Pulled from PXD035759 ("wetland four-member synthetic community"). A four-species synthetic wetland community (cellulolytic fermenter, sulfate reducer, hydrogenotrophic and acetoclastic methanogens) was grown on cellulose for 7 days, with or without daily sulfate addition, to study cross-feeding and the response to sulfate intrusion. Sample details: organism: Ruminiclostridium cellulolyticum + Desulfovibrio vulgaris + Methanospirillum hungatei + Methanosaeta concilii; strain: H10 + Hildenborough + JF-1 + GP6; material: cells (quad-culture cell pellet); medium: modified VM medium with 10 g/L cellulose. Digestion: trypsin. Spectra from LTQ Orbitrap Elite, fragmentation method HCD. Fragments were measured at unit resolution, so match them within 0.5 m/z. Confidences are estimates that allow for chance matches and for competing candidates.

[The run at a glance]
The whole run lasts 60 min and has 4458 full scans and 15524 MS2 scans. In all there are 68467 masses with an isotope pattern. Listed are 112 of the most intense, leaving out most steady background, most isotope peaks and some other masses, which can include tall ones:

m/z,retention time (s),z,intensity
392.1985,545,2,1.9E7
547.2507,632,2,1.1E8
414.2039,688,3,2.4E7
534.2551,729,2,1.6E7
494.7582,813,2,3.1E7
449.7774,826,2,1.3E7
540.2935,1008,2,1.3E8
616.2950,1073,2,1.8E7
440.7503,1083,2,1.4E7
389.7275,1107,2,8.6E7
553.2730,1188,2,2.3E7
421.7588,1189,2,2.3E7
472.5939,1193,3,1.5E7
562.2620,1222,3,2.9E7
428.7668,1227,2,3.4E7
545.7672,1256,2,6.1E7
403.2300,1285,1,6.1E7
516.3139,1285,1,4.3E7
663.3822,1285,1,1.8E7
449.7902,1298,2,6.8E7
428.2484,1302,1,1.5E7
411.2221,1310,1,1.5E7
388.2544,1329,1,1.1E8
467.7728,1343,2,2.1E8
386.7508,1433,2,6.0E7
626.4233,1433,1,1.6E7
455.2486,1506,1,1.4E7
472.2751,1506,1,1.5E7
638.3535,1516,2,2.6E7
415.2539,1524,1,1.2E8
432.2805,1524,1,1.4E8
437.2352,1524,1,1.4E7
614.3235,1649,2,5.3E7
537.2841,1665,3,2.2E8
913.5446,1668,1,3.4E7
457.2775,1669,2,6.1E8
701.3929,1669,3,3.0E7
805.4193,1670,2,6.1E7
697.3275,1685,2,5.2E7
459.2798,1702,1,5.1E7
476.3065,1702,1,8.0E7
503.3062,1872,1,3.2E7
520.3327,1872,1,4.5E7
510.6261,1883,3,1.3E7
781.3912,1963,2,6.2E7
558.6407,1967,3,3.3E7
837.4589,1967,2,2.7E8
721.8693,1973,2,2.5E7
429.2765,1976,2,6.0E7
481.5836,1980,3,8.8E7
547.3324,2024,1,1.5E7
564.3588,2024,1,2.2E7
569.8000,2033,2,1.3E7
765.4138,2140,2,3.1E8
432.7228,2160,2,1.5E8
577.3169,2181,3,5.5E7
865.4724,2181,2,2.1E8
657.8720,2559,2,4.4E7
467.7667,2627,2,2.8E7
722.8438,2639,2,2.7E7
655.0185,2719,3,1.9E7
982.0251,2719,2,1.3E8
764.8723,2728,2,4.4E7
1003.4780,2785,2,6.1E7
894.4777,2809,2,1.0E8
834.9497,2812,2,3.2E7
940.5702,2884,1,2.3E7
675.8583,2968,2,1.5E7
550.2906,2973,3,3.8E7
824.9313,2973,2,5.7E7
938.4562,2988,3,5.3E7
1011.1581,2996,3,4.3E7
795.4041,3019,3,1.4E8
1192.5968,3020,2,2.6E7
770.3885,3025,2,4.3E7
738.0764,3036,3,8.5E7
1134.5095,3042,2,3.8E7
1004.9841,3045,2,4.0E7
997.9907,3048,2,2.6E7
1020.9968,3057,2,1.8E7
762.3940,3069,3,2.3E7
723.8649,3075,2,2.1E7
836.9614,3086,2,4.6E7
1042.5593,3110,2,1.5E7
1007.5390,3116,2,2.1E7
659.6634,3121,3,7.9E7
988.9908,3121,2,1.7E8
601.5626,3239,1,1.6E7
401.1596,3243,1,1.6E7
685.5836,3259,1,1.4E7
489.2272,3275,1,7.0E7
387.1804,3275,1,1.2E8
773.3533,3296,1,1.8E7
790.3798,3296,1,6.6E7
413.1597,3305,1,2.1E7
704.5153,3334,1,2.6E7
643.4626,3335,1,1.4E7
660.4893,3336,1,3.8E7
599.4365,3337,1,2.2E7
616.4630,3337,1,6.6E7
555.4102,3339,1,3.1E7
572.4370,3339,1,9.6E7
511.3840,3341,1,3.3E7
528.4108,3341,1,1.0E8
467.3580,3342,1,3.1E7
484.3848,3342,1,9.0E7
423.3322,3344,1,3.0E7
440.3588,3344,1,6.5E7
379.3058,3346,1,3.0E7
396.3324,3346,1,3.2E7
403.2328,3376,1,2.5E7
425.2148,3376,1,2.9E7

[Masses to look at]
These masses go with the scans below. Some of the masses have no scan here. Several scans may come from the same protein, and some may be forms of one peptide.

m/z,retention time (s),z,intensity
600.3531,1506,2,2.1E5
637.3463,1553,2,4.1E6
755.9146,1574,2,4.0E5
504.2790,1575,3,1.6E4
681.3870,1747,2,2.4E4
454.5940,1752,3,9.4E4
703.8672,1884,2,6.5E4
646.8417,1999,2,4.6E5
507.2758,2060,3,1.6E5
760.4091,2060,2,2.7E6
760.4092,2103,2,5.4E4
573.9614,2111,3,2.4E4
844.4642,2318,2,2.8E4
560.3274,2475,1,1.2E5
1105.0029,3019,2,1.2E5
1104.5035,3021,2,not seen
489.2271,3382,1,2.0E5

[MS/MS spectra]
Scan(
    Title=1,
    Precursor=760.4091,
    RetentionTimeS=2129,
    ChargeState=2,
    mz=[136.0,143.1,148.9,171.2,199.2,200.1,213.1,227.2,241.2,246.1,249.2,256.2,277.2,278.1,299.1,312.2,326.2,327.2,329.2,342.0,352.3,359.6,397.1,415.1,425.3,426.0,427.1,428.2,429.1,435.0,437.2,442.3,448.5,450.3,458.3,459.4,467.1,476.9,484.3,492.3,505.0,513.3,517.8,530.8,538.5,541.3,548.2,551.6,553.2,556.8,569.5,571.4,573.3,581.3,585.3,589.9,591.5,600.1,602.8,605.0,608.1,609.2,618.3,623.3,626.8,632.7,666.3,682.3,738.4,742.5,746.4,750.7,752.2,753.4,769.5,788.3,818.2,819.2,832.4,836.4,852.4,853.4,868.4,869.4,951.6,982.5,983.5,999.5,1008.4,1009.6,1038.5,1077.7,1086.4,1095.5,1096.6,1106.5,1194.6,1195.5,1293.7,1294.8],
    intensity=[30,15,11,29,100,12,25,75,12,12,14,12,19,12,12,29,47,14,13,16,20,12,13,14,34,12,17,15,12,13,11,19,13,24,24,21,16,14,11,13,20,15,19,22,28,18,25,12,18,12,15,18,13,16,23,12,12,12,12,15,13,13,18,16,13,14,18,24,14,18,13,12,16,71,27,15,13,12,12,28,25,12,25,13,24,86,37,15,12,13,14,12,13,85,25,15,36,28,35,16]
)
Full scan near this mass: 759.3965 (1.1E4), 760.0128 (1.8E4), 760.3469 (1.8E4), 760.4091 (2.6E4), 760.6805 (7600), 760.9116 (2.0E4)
Call: IIVVLNDGTGYEAR (99%)
From: Peptidase S1 and S6 chymotrypsin/Hap (Ccel_1719, B8I2S7)
Peak assignments: 199.2: a2 | 982.5: y9 | 1095.5: y10 | 227.2: b2 | 753.4: y7 | 326.2: b3 | 983.5: y9 13C | 1194.6: y11 | 1293.7: y12 | 425.3: b4 | 136.0: immonium Y | 538.5: b5 | 1195.5: y11 13C | 868.4: y8 | 1096.6: y10 13C | 1294.8: y12 13C | 435.0: y8++ | 869.4: y8 13C | 246.1: y2

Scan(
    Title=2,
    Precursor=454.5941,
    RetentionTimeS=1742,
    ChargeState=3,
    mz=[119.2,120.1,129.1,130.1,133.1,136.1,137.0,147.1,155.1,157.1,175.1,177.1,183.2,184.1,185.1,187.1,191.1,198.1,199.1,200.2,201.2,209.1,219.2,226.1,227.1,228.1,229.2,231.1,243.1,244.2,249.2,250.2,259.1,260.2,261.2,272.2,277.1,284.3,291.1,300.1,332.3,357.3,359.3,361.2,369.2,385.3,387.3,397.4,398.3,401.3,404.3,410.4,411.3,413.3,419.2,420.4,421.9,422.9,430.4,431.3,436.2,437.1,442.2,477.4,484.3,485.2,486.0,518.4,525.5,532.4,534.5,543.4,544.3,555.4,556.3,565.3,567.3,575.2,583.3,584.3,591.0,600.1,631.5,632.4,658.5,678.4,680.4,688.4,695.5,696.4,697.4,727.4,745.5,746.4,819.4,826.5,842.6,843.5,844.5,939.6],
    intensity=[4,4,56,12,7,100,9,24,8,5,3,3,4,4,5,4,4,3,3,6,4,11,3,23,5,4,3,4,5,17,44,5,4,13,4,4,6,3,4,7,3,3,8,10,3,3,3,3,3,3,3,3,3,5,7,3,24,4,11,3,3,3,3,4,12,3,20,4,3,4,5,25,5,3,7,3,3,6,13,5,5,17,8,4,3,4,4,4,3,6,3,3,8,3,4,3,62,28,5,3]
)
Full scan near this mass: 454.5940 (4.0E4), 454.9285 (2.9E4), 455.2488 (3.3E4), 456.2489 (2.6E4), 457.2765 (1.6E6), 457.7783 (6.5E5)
Call: YIDKPSDLAVIK (99%)
From: Peptidase S1 and S6 chymotrypsin/Hap (Ccel_1719, B8I2S7)
Peak assignments: 136.1: immonium Y | 842.6: y8 | 129.1: y1-H2O | 249.2: a2 | 843.5: y8 13C | 543.4: y5 | 147.1: y1 | 421.9: y8++ | 486.0: y9++ | 600.1: y11++ | 260.2: y2 | 430.4: y4 | 745.5: y7 | 359.3: y3 | 277.1: b2 | 544.3: y5 13C | 819.4: b7 | 259.1: b2-H2O | 658.5: y6 | 746.4: y7 13C | 431.3: y4 13C

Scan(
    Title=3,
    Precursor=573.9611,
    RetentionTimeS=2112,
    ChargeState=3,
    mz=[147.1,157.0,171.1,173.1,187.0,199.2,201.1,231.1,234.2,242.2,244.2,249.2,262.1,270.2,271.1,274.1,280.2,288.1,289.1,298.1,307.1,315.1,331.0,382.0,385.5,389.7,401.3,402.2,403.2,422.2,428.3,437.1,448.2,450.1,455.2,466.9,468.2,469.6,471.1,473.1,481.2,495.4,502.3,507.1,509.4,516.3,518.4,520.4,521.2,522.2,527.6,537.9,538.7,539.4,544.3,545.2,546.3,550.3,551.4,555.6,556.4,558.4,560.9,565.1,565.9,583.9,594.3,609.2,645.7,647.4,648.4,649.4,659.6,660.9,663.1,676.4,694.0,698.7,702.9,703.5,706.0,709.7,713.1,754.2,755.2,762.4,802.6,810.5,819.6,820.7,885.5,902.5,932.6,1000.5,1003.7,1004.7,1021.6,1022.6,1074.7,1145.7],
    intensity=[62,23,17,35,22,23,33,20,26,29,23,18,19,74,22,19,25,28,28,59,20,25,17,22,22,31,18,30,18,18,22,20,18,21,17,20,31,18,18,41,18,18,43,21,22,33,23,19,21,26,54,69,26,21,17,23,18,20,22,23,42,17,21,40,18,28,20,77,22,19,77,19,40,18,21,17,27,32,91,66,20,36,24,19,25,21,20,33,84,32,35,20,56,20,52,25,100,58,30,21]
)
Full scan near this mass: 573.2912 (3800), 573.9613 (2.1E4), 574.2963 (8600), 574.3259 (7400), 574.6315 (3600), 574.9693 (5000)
Call: EWSTAAAALGNPEFKK (99%)
From: [acyl-carrier-protein] S-malonyltransferase (Ccel_0854, B8I8J3)
Peak assignments: 702.9: y14++ | 819.6: y7 | 648.4: y5 | 609.2: y12++ | 537.9: y10++ | 147.1: y1 | 932.6: y8 | 1003.7: y9 | 502.3: y9++ | 659.6: y13++ | 820.7: y7 13C | 1074.7: y10 | 1004.7: y9 13C | 551.4: y4 | 762.4: y6 | 1145.7: y11 | 466.9: y8++ | 649.4: y5 13C | 422.2: y3

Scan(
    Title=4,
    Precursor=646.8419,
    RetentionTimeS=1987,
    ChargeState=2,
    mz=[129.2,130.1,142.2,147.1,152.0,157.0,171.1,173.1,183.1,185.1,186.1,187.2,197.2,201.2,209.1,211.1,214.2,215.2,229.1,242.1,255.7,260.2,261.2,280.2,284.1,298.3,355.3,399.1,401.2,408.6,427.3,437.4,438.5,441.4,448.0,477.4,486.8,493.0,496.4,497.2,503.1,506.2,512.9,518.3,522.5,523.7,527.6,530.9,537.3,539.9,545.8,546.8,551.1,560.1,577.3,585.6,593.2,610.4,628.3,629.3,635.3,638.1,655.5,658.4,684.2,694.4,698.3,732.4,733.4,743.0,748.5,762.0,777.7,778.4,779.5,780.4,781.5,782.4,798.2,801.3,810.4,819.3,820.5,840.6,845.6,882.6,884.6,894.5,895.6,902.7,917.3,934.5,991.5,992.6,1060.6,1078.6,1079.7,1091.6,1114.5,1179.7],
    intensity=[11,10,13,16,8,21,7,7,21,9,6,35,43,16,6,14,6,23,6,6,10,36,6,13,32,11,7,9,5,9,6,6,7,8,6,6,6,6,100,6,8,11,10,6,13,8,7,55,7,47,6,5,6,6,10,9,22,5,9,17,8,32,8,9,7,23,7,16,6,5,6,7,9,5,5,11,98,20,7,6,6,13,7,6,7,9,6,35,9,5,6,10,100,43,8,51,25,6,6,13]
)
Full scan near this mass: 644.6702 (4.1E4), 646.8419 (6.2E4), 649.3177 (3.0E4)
Call: LTSPISTSMDIK (99%)
From: Copper amine oxidase domain protein (Ccel_1146, B8I003)
Peak assignments: 496.4: y9++ | 991.5: y9 | 781.5: y7 | 530.9: y10-H2O++ | 1078.6: y10 | 539.9: y10++ | 992.6: y9 13C | 197.2: b2-H2O | 260.2: y2 | 894.5: y8 | 187.2: a2 | 284.1: b3-H2O | 638.1: p-H2O++ | 1079.7: y10 13C | 694.4: y6 | 215.2: b2 | 593.2: y5 | 782.4: y7 13C | 147.1: y1 | 1179.7: y11 | 506.2: y4 | 129.2: y1-H2O | 895.6: y8 13C | 1060.6: y10-H2O

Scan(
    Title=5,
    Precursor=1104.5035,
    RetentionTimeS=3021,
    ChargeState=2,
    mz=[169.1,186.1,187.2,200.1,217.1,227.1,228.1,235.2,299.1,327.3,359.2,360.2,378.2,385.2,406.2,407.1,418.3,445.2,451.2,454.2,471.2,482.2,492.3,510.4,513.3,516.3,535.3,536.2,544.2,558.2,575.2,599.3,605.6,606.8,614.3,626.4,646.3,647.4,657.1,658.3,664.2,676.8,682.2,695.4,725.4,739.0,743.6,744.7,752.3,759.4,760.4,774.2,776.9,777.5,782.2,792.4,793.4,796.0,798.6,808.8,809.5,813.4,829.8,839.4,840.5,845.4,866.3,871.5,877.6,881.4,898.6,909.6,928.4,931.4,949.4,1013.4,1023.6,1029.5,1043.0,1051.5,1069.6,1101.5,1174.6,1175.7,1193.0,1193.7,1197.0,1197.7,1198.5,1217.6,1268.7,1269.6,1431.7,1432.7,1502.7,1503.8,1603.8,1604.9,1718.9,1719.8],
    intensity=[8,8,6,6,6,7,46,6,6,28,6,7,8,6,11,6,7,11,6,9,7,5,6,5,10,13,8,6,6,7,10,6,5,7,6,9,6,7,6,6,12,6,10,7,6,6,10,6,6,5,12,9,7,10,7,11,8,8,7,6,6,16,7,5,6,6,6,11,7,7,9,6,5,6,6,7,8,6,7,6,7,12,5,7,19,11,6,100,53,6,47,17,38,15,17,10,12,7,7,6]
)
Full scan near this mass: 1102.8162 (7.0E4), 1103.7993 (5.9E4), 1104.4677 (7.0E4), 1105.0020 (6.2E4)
Call: INVYDTAYAPATDMFEMGAK (99%)
From: [acyl-carrier-protein] S-malonyltransferase (Ccel_0854, B8I8J3)
Peak assignments: 1197.7: y11 | 1198.5: y11 13C | 1268.7: y12 | 228.1: b2 | 1431.7: y13 | 327.3: b3 | 1502.7: y14 | 1269.6: y12 13C | 813.4: y7 | 1432.7: y13 13C | 760.4: b7-NH3 | 1603.8: y15 | 406.2: y4 | 682.2: y6 | 1503.8: y14 13C | 777.5: b7 | 535.3: y5 | 1604.9: y15 13C | 1718.9: y16 | 1029.5: y9 | 1719.8: y16 13C | 599.3: y11++ | 928.4: y8 | 759.4: b7-H2O

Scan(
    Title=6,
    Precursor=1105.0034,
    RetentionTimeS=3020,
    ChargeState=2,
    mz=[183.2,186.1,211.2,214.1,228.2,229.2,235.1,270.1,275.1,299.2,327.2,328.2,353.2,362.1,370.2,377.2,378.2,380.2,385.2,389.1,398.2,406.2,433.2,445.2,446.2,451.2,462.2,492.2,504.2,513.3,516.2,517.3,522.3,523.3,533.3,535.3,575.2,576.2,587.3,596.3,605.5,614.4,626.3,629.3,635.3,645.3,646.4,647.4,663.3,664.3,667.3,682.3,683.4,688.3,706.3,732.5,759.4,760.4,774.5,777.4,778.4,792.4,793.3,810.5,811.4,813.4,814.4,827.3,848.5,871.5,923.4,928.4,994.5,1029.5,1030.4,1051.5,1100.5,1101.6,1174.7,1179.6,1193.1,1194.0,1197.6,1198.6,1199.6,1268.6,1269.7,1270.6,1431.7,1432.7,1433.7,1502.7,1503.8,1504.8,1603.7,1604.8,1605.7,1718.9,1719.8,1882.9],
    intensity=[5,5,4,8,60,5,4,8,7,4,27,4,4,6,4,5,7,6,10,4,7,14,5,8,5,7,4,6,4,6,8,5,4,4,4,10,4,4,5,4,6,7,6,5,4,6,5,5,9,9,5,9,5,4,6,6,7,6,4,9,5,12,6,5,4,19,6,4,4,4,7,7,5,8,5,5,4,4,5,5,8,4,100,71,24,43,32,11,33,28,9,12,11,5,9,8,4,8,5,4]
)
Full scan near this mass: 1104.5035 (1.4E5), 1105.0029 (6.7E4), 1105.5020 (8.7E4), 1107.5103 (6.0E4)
Call: INVYDTAYAPATDMFEMGAK as its M+1 isotope (99%)
From: [acyl-carrier-protein] S-malonyltransferase (Ccel_0854, B8I8J3)
Peak assignments: 1197.6: y11 | 1198.6: y11 13C | 228.2: b2 | 1268.6: y12 | 1431.7: y13 | 1269.7: y12 13C | 1432.7: y13 13C | 327.2: b3 | 813.4: y7 | 406.2: y4 | 1502.7: y14 | 1503.8: y14 13C | 535.3: y5 | 664.3: y6-H2O | 777.4: b7 | 1603.7: y15 | 682.3: y6 | 1604.8: y15 13C | 1029.5: y9 | 1718.9: y16 | 759.4: b7-H2O | 923.4: b8-NH3 | 275.1: y3 | 928.4: y8 | 706.3: b6 | 605.5: b5 | 814.4: y7 13C | 1719.8: y16 13C | 778.4: b7 13C | 1030.4: y9 13C | 994.5: b9-NH3 | 587.3: b5-H2O | 211.2: b2-NH3 | 299.2: a3 | 1100.5: y10 | 462.2: a4 | 688.3: b6-H2O

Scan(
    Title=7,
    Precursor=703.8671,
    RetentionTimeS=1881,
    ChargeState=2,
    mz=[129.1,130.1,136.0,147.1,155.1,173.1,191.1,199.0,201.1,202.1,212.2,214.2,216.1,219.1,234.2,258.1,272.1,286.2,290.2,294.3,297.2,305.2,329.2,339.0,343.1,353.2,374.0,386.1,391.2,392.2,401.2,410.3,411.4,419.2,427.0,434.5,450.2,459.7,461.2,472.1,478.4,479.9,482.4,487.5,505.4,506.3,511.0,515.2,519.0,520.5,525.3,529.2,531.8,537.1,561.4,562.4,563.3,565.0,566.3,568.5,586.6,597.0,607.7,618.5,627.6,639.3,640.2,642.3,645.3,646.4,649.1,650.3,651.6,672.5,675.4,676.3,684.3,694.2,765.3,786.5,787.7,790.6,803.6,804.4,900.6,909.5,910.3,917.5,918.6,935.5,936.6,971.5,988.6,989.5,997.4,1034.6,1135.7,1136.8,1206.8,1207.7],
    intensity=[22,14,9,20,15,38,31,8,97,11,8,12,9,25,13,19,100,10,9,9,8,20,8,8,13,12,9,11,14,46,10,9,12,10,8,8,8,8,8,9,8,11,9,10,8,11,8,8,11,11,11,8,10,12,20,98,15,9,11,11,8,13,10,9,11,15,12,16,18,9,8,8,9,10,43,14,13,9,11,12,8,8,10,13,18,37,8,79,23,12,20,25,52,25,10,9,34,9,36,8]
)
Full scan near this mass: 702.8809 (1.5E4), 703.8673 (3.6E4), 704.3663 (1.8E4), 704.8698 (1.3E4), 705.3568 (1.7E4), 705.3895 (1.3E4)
Call: AEAFANQLGLSASK (99%)
From: Peptidase S1 and S6 chymotrypsin/Hap (Ccel_1719, B8I2S7)
Peak assignments: 272.1: b3 | 562.4: y6 | 201.1: b2 | 917.5: y9 | 988.6: y10 | 392.2: y4 | 675.4: y7 | 173.1: a2 | 1206.8: y12 | 1135.7: y11 | 971.5: y10-NH3 | 989.5: y10 13C | 918.6: y9 13C | 129.1: y1-H2O | 305.2: y3 | 147.1: y1 | 563.3: y6 13C | 676.3: y7 13C | 391.2: a4 | 234.2: y2 | 786.5: y8-NH3 | 568.5: y11++ | 803.6: y8 | 401.2: b4-H2O | 419.2: b4 | 997.4: b10-H2O | 1136.8: y11 13C | 505.4: y5 | 1207.7: y12 13C | 459.7: y9++

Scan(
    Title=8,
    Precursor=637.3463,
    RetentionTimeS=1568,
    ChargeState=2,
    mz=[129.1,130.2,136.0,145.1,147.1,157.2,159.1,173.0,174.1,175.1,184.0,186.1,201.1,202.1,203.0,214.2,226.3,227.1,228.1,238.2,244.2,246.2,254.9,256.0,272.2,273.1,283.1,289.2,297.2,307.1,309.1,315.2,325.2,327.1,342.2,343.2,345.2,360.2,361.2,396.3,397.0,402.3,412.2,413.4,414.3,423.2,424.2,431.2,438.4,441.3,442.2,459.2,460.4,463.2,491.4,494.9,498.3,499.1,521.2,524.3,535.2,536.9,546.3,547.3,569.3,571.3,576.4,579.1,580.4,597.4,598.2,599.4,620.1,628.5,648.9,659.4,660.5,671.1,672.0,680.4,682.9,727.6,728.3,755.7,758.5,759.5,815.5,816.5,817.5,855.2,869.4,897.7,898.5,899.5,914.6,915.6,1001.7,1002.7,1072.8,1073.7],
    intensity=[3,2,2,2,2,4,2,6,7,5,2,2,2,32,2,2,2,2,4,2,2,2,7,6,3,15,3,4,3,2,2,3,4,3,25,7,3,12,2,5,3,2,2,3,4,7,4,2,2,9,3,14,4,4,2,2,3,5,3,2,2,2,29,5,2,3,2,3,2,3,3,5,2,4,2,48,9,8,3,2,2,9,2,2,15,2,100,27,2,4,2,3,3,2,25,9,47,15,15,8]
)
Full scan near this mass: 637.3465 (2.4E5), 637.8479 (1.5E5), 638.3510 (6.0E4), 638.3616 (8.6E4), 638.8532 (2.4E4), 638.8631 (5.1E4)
Call: NSASVGVISGLNR (99%)
From: Peptidase S1 and S6 chymotrypsin/Hap (Ccel_1719, B8I2S7)
Peak assignments: 815.5: y8 | 659.4: y6 | 1001.7: y10 | 202.1: b2 | 546.3: y5 | 816.5: y8 13C | 342.2: b4-H2O | 914.6: y9 | 273.1: b3 | 1002.7: y10 13C | 1072.8: y11 | 758.5: y7 | 459.2: b5 or y4 | 360.2: b4 | 660.5: y6 13C | 441.3: b5-H2O or y4-H2O | 915.6: y9 13C | 1073.7: y11 13C | 174.1: a2 | 175.1: y1 | 547.3: y5 13C | 157.2: y1-H2O | 289.2: y2 | 498.3: b6-H2O | 272.2: y2-NH3 | 597.4: b7-H2O | 759.5: y7 13C | 184.0: b2-H2O | 402.3: y3 | 361.2: b4 13C

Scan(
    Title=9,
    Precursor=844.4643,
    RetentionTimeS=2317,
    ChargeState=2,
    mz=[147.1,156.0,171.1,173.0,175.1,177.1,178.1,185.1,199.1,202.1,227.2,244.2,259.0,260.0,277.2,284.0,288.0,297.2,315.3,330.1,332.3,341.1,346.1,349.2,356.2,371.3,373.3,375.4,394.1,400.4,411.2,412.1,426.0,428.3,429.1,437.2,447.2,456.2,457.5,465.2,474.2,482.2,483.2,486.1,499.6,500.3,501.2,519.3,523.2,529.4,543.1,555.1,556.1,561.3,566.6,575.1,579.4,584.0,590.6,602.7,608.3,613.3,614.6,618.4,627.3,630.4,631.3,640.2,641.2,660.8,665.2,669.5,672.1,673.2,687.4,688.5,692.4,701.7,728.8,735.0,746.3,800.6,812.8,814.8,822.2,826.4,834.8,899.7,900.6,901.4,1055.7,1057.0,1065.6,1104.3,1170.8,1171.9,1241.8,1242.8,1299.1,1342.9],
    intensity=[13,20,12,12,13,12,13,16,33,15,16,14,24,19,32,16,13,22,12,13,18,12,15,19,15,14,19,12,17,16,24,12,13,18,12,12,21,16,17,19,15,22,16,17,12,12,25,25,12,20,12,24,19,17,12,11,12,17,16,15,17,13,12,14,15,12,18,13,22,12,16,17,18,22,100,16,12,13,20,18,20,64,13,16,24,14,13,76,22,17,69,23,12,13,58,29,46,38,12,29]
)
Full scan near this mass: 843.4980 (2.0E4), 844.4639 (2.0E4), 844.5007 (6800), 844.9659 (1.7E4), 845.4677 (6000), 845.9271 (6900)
Call: SGNSTADGVVLGTGVIIK (99%)
From: Peptidase S1 and S6 chymotrypsin/Hap (Ccel_1719, B8I2S7)
Peak assignments: 687.4: y7 | 899.7: y9 | 1055.7: y11 | 800.6: y8 | 1170.8: y12 | 1241.8: y13 | 1242.8: y13 13C | 1342.9: y14 | 1171.9: y12 13C | 501.2: b6-NH3 | 259.0: b3 | 673.2: b8-NH3 | 900.6: y9 13C | 447.2: b5 | 529.4: y5 | 373.3: y3 | 672.1: y14++ or b8-H2O | 688.5: y7 13C | 346.1: b4 | 147.1: y1 | 630.4: y6 | 500.3: b6-H2O or y10++

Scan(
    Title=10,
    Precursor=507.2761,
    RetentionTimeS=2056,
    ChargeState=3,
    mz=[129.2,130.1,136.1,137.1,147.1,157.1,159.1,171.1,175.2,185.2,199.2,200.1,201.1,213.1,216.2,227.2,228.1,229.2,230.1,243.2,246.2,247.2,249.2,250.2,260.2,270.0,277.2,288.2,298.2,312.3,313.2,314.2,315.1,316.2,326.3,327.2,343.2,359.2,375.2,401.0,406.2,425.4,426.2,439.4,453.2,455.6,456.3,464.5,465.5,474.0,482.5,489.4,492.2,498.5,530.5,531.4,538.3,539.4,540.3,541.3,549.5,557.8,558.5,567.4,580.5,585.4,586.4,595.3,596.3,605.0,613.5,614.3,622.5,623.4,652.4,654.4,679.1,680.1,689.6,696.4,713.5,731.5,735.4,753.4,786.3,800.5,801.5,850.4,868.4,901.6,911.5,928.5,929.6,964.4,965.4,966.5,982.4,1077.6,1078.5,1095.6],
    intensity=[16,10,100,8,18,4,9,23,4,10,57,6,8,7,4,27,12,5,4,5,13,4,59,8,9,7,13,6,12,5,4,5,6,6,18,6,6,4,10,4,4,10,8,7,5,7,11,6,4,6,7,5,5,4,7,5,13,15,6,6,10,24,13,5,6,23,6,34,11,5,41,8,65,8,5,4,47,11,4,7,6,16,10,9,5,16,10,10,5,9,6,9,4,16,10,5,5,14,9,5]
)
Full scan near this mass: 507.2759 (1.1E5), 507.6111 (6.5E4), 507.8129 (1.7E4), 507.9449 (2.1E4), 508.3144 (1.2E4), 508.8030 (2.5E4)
Same neutral mass as scan 1, at another charge. Recurring here: that scan's b2, b3, b4, y2, y7, y8, y9 and y10.
Call: IIVVLNDGTGYEAR (99%)
From: Peptidase S1 and S6 chymotrypsin/Hap (Ccel_1719, B8I2S7)
Peak assignments: 136.1: immonium Y | 199.2: a2 | 595.3: y5 | 227.2: b2 | 326.3: b3 | 964.4: y9-H2O | 539.4: y10-H2O++ | 538.3: y4 | 246.2: y2 | 298.2: y5++ or a3 | 596.3: y5 13C | 965.4: y9-H2O 13C | 735.4: y7-H2O | 850.4: y8-H2O | 425.4: b4 | 375.2: y3 | 753.4: y7 | 696.4: y6 | 868.4: y8 | 1095.6: y10 | 982.4: y9 | 652.4: b6 | 175.2: y1

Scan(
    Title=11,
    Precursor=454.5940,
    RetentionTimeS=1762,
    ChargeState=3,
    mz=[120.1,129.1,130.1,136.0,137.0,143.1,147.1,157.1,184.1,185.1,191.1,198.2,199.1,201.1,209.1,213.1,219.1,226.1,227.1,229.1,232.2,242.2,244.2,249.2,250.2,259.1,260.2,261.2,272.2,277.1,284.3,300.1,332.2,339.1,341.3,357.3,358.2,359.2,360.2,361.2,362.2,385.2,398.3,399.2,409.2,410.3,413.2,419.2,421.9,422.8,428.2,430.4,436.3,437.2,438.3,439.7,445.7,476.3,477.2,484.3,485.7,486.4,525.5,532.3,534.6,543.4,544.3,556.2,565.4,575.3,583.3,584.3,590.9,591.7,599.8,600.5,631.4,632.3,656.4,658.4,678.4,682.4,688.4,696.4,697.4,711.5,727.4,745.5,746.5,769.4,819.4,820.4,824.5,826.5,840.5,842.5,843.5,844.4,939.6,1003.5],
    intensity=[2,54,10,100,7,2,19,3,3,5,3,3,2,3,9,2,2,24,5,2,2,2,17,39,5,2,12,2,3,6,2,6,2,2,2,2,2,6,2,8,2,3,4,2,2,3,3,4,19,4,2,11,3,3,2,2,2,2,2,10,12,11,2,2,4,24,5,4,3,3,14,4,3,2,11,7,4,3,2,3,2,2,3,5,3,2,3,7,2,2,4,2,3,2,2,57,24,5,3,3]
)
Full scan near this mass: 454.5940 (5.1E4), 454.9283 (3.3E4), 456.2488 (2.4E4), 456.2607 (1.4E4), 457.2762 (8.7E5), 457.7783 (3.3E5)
Same precursor as scan 2 and at about the same time. The peaks in common include that scan's y3, y4, y5, y6, y7, y8, y8++ and y9++.
Call: YIDKPSDLAVIK (99%)
From: Peptidase S1 and S6 chymotrypsin/Hap (Ccel_1719, B8I2S7)
Peak assignments: 136.0: immonium Y | 842.5: y8 | 129.1: y1-H2O | 249.2: a2 | 843.5: y8 13C | 543.4: y5 | 147.1: y1 | 421.9: y8++ | 485.7: y9++ | 260.2: y2 | 430.4: y4 | 745.5: y7 | 359.2: y3 | 277.1: b2 | 544.3: y5 13C | 819.4: b7 | 1003.5: b9 | 658.4: y6 | 746.5: y7 13C | 341.3: y3-H2O | 360.2: y3 13C | 820.4: b7 13C

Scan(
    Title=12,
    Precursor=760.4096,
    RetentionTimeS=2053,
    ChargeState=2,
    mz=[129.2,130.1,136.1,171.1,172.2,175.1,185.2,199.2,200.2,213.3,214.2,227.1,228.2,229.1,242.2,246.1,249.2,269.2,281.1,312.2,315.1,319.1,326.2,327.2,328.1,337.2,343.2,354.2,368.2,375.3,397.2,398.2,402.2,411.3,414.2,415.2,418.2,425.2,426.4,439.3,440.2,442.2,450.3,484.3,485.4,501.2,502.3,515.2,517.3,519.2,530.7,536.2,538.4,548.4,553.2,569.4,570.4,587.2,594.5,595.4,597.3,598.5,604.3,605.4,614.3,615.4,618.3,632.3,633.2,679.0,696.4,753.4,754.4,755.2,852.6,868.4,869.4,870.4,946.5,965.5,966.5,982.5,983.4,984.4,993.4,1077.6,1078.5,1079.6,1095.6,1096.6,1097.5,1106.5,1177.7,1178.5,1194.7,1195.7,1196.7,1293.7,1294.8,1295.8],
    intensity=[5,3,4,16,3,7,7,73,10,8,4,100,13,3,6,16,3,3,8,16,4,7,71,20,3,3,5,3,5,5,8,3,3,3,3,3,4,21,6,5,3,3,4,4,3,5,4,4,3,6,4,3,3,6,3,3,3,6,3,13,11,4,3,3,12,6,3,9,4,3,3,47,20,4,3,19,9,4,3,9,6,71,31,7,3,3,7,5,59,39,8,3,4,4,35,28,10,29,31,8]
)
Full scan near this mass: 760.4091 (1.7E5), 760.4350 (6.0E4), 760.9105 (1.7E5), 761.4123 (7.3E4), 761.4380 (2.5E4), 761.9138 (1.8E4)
The same precursor as scan 1. Shared peaks include scan 1's b4, y2, y7, y8, y9, y10, y11 and y12.
Call: IIVVLNDGTGYEAR (99%)
From: Peptidase S1 and S6 chymotrypsin/Hap (Ccel_1719, B8I2S7)
Peak assignments: 227.1: b2 | 199.2: a2 | 326.2: b3 | 982.5: y9 | 1095.6: y10 | 753.4: y7 | 1096.6: y10 13C | 1194.7: y11 | 983.4: y9 13C | 1293.7: y12 | 1195.7: y11 13C | 425.2: b4 | 754.4: y7 13C | 868.4: y8 | 246.1: y2 | 595.4: y5 | 965.5: b10-NH3 or y9-NH3 | 869.4: y8 13C | 397.2: a4 | 1078.5: y10-NH3 | 175.1: y1 | 426.4: b4 13C | 375.3: y3 | 1079.6: y10-NH3 13C | 1177.7: y11-NH3 | 136.1: immonium Y | 696.4: y6 | 1077.6: y10-H2O

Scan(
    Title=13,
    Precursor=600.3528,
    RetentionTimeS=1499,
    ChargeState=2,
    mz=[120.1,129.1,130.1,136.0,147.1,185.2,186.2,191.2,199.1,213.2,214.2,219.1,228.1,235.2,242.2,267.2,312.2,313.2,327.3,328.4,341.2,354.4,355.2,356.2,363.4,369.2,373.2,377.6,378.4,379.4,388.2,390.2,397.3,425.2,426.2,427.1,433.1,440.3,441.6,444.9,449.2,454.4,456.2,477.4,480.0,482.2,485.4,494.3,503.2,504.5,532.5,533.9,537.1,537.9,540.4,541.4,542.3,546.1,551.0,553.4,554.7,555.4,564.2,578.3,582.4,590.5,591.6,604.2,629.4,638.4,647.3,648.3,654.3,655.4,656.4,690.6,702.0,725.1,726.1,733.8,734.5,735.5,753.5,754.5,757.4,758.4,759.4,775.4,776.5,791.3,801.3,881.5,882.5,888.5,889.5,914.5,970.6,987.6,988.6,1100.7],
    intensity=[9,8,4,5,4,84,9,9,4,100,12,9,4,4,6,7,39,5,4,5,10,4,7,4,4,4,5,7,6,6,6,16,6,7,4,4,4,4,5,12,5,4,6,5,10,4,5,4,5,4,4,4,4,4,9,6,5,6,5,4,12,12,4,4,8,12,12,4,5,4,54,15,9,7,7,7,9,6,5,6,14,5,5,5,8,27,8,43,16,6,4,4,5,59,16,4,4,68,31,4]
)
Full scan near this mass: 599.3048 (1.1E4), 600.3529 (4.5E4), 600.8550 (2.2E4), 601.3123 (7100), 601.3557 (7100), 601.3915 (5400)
Call: VIVLQGSINEK (99%)
From: Phosphoribosylformylglycinamidine synthase (Ccel_0499, B8I6I9)
Peak assignments: 213.2: b2 | 185.2: a2 | 987.6: y9 | 888.5: y8 | 647.3: y6 | 775.4: y7 | 312.2: b3 | 988.6: y9 13C | 758.4: y7-NH3 | 889.5: y8 13C | 390.2: y3 | 776.5: y7 13C | 648.3: y6 13C | 590.5: y5 | 444.9: y8++ | 759.4: y7-NH3 13C | 757.4: y7-H2O | 582.4: a6 | 129.1: y1-H2O | 425.2: b4 | 397.3: a4 | 629.4: y6-H2O | 503.2: y4 | 553.4: b5 | 970.6: y9-NH3 | 147.1: y1 | 1100.7: y10

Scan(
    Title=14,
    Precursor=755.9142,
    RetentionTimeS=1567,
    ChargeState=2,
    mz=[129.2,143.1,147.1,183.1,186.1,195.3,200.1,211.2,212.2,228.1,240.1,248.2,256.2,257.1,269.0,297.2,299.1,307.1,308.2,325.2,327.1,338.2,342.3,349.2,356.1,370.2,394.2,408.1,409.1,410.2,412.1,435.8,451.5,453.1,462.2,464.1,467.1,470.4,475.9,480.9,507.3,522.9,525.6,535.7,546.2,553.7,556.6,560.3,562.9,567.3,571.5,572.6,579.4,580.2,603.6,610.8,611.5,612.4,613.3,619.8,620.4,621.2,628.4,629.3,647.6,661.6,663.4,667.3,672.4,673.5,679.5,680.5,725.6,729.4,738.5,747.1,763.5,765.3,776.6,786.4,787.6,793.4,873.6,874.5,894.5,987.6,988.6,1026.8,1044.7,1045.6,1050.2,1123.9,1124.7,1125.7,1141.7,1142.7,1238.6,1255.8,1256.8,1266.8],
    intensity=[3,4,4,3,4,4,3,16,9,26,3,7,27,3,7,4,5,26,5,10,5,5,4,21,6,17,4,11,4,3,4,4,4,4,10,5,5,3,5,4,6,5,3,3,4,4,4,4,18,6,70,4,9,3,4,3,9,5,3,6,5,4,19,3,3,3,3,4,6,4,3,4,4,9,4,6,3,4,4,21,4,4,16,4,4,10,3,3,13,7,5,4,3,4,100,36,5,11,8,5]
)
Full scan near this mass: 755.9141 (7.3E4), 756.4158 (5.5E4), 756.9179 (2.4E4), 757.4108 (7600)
Call: AAINPGNSGGPLLTTK (99%)
From: Peptidase S1 and S6 chymotrypsin/Hap (Ccel_1719, B8I2S7)
Peak assignments: 1141.7: y12 | 571.5: y12++ | 1142.7: y12 13C | 256.2: b3 | 228.1: a3 | 786.4: y8 | 349.2: y3 | 628.4: y13++ | 370.2: b4 | 873.6: y9 | 1044.7: y11 | 1255.8: y13 | 987.6: y10 | 462.2: y4 | 729.4: y7 | 1256.8: y13 13C | 248.2: y2 | 1045.6: y11 13C | 672.4: y6 | 507.3: b6-NH3 | 1238.6: y13-NH3 | 620.4: b7-H2O | 342.3: a4 | 143.1: b2 | 874.5: y9 13C | 147.1: y1 | 765.3: b9-NH3 | 787.6: y8 13C | 129.2: y1-H2O | 988.6: y10 13C

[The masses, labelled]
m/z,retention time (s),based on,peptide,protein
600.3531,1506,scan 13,VIVLQGSINEK,Phosphoribosylformylglycinamidine synthase (B8I6I9)
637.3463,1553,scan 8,NSASVGVISGLNR,Peptidase S1 and S6 chymotrypsin/Hap (B8I2S7)
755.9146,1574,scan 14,AAINPGNSGGPLLTTK,Peptidase S1 and S6 chymotrypsin/Hap (B8I2S7)
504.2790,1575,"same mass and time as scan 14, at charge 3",AAINPGNSGGPLLTTK,Peptidase S1 and S6 chymotrypsin/Hap (B8I2S7)
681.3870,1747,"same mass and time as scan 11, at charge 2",YIDKPSDLAVIK,Peptidase S1 and S6 chymotrypsin/Hap (B8I2S7)
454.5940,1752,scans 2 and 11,YIDKPSDLAVIK,Peptidase S1 and S6 chymotrypsin/Hap (B8I2S7)
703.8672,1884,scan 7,AEAFANQLGLSASK,Peptidase S1 and S6 chymotrypsin/Hap (B8I2S7)
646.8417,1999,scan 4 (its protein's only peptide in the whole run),LTSPISTSMDIK,Copper amine oxidase domain protein (B8I003) (rests on one peptide)
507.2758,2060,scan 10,IIVVLNDGTGYEAR,Peptidase S1 and S6 chymotrypsin/Hap (B8I2S7)
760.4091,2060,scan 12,IIVVLNDGTGYEAR,Peptidase S1 and S6 chymotrypsin/Hap (B8I2S7)
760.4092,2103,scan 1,IIVVLNDGTGYEAR,Peptidase S1 and S6 chymotrypsin/Hap (B8I2S7)
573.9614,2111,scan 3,EWSTAAAALGNPEFKK,[acyl-carrier-protein] S-malonyltransferase (B8I8J3)
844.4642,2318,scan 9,SGNSTADGVVLGTGVIIK,Peptidase S1 and S6 chymotrypsin/Hap (B8I2S7)
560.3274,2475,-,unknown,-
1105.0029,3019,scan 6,INVYDTAYAPATDMFEMGAK as its M+1 isotope,[acyl-carrier-protein] S-malonyltransferase (B8I8J3)
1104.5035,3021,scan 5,INVYDTAYAPATDMFEMGAK,[acyl-carrier-protein] S-malonyltransferase (B8I8J3)
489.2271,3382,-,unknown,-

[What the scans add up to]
- Scans 1, 2, 7, 8, 9, 10, 11, 12 and 14: 6 peptides of Peptidase S1 and S6 chymotrypsin/Hap (Ccel_1719, B8I2S7). These scans cover residues 52-65, 100-117, 135-148, 151-162, 198-210 and 225-240 of its 374 residues.
- Scans 3, 5 and 6: 2 peptides of [acyl-carrier-protein] S-malonyltransferase (Ccel_0854, B8I8J3). These scans cover residues 356-371 and 633-652 of its 803 residues.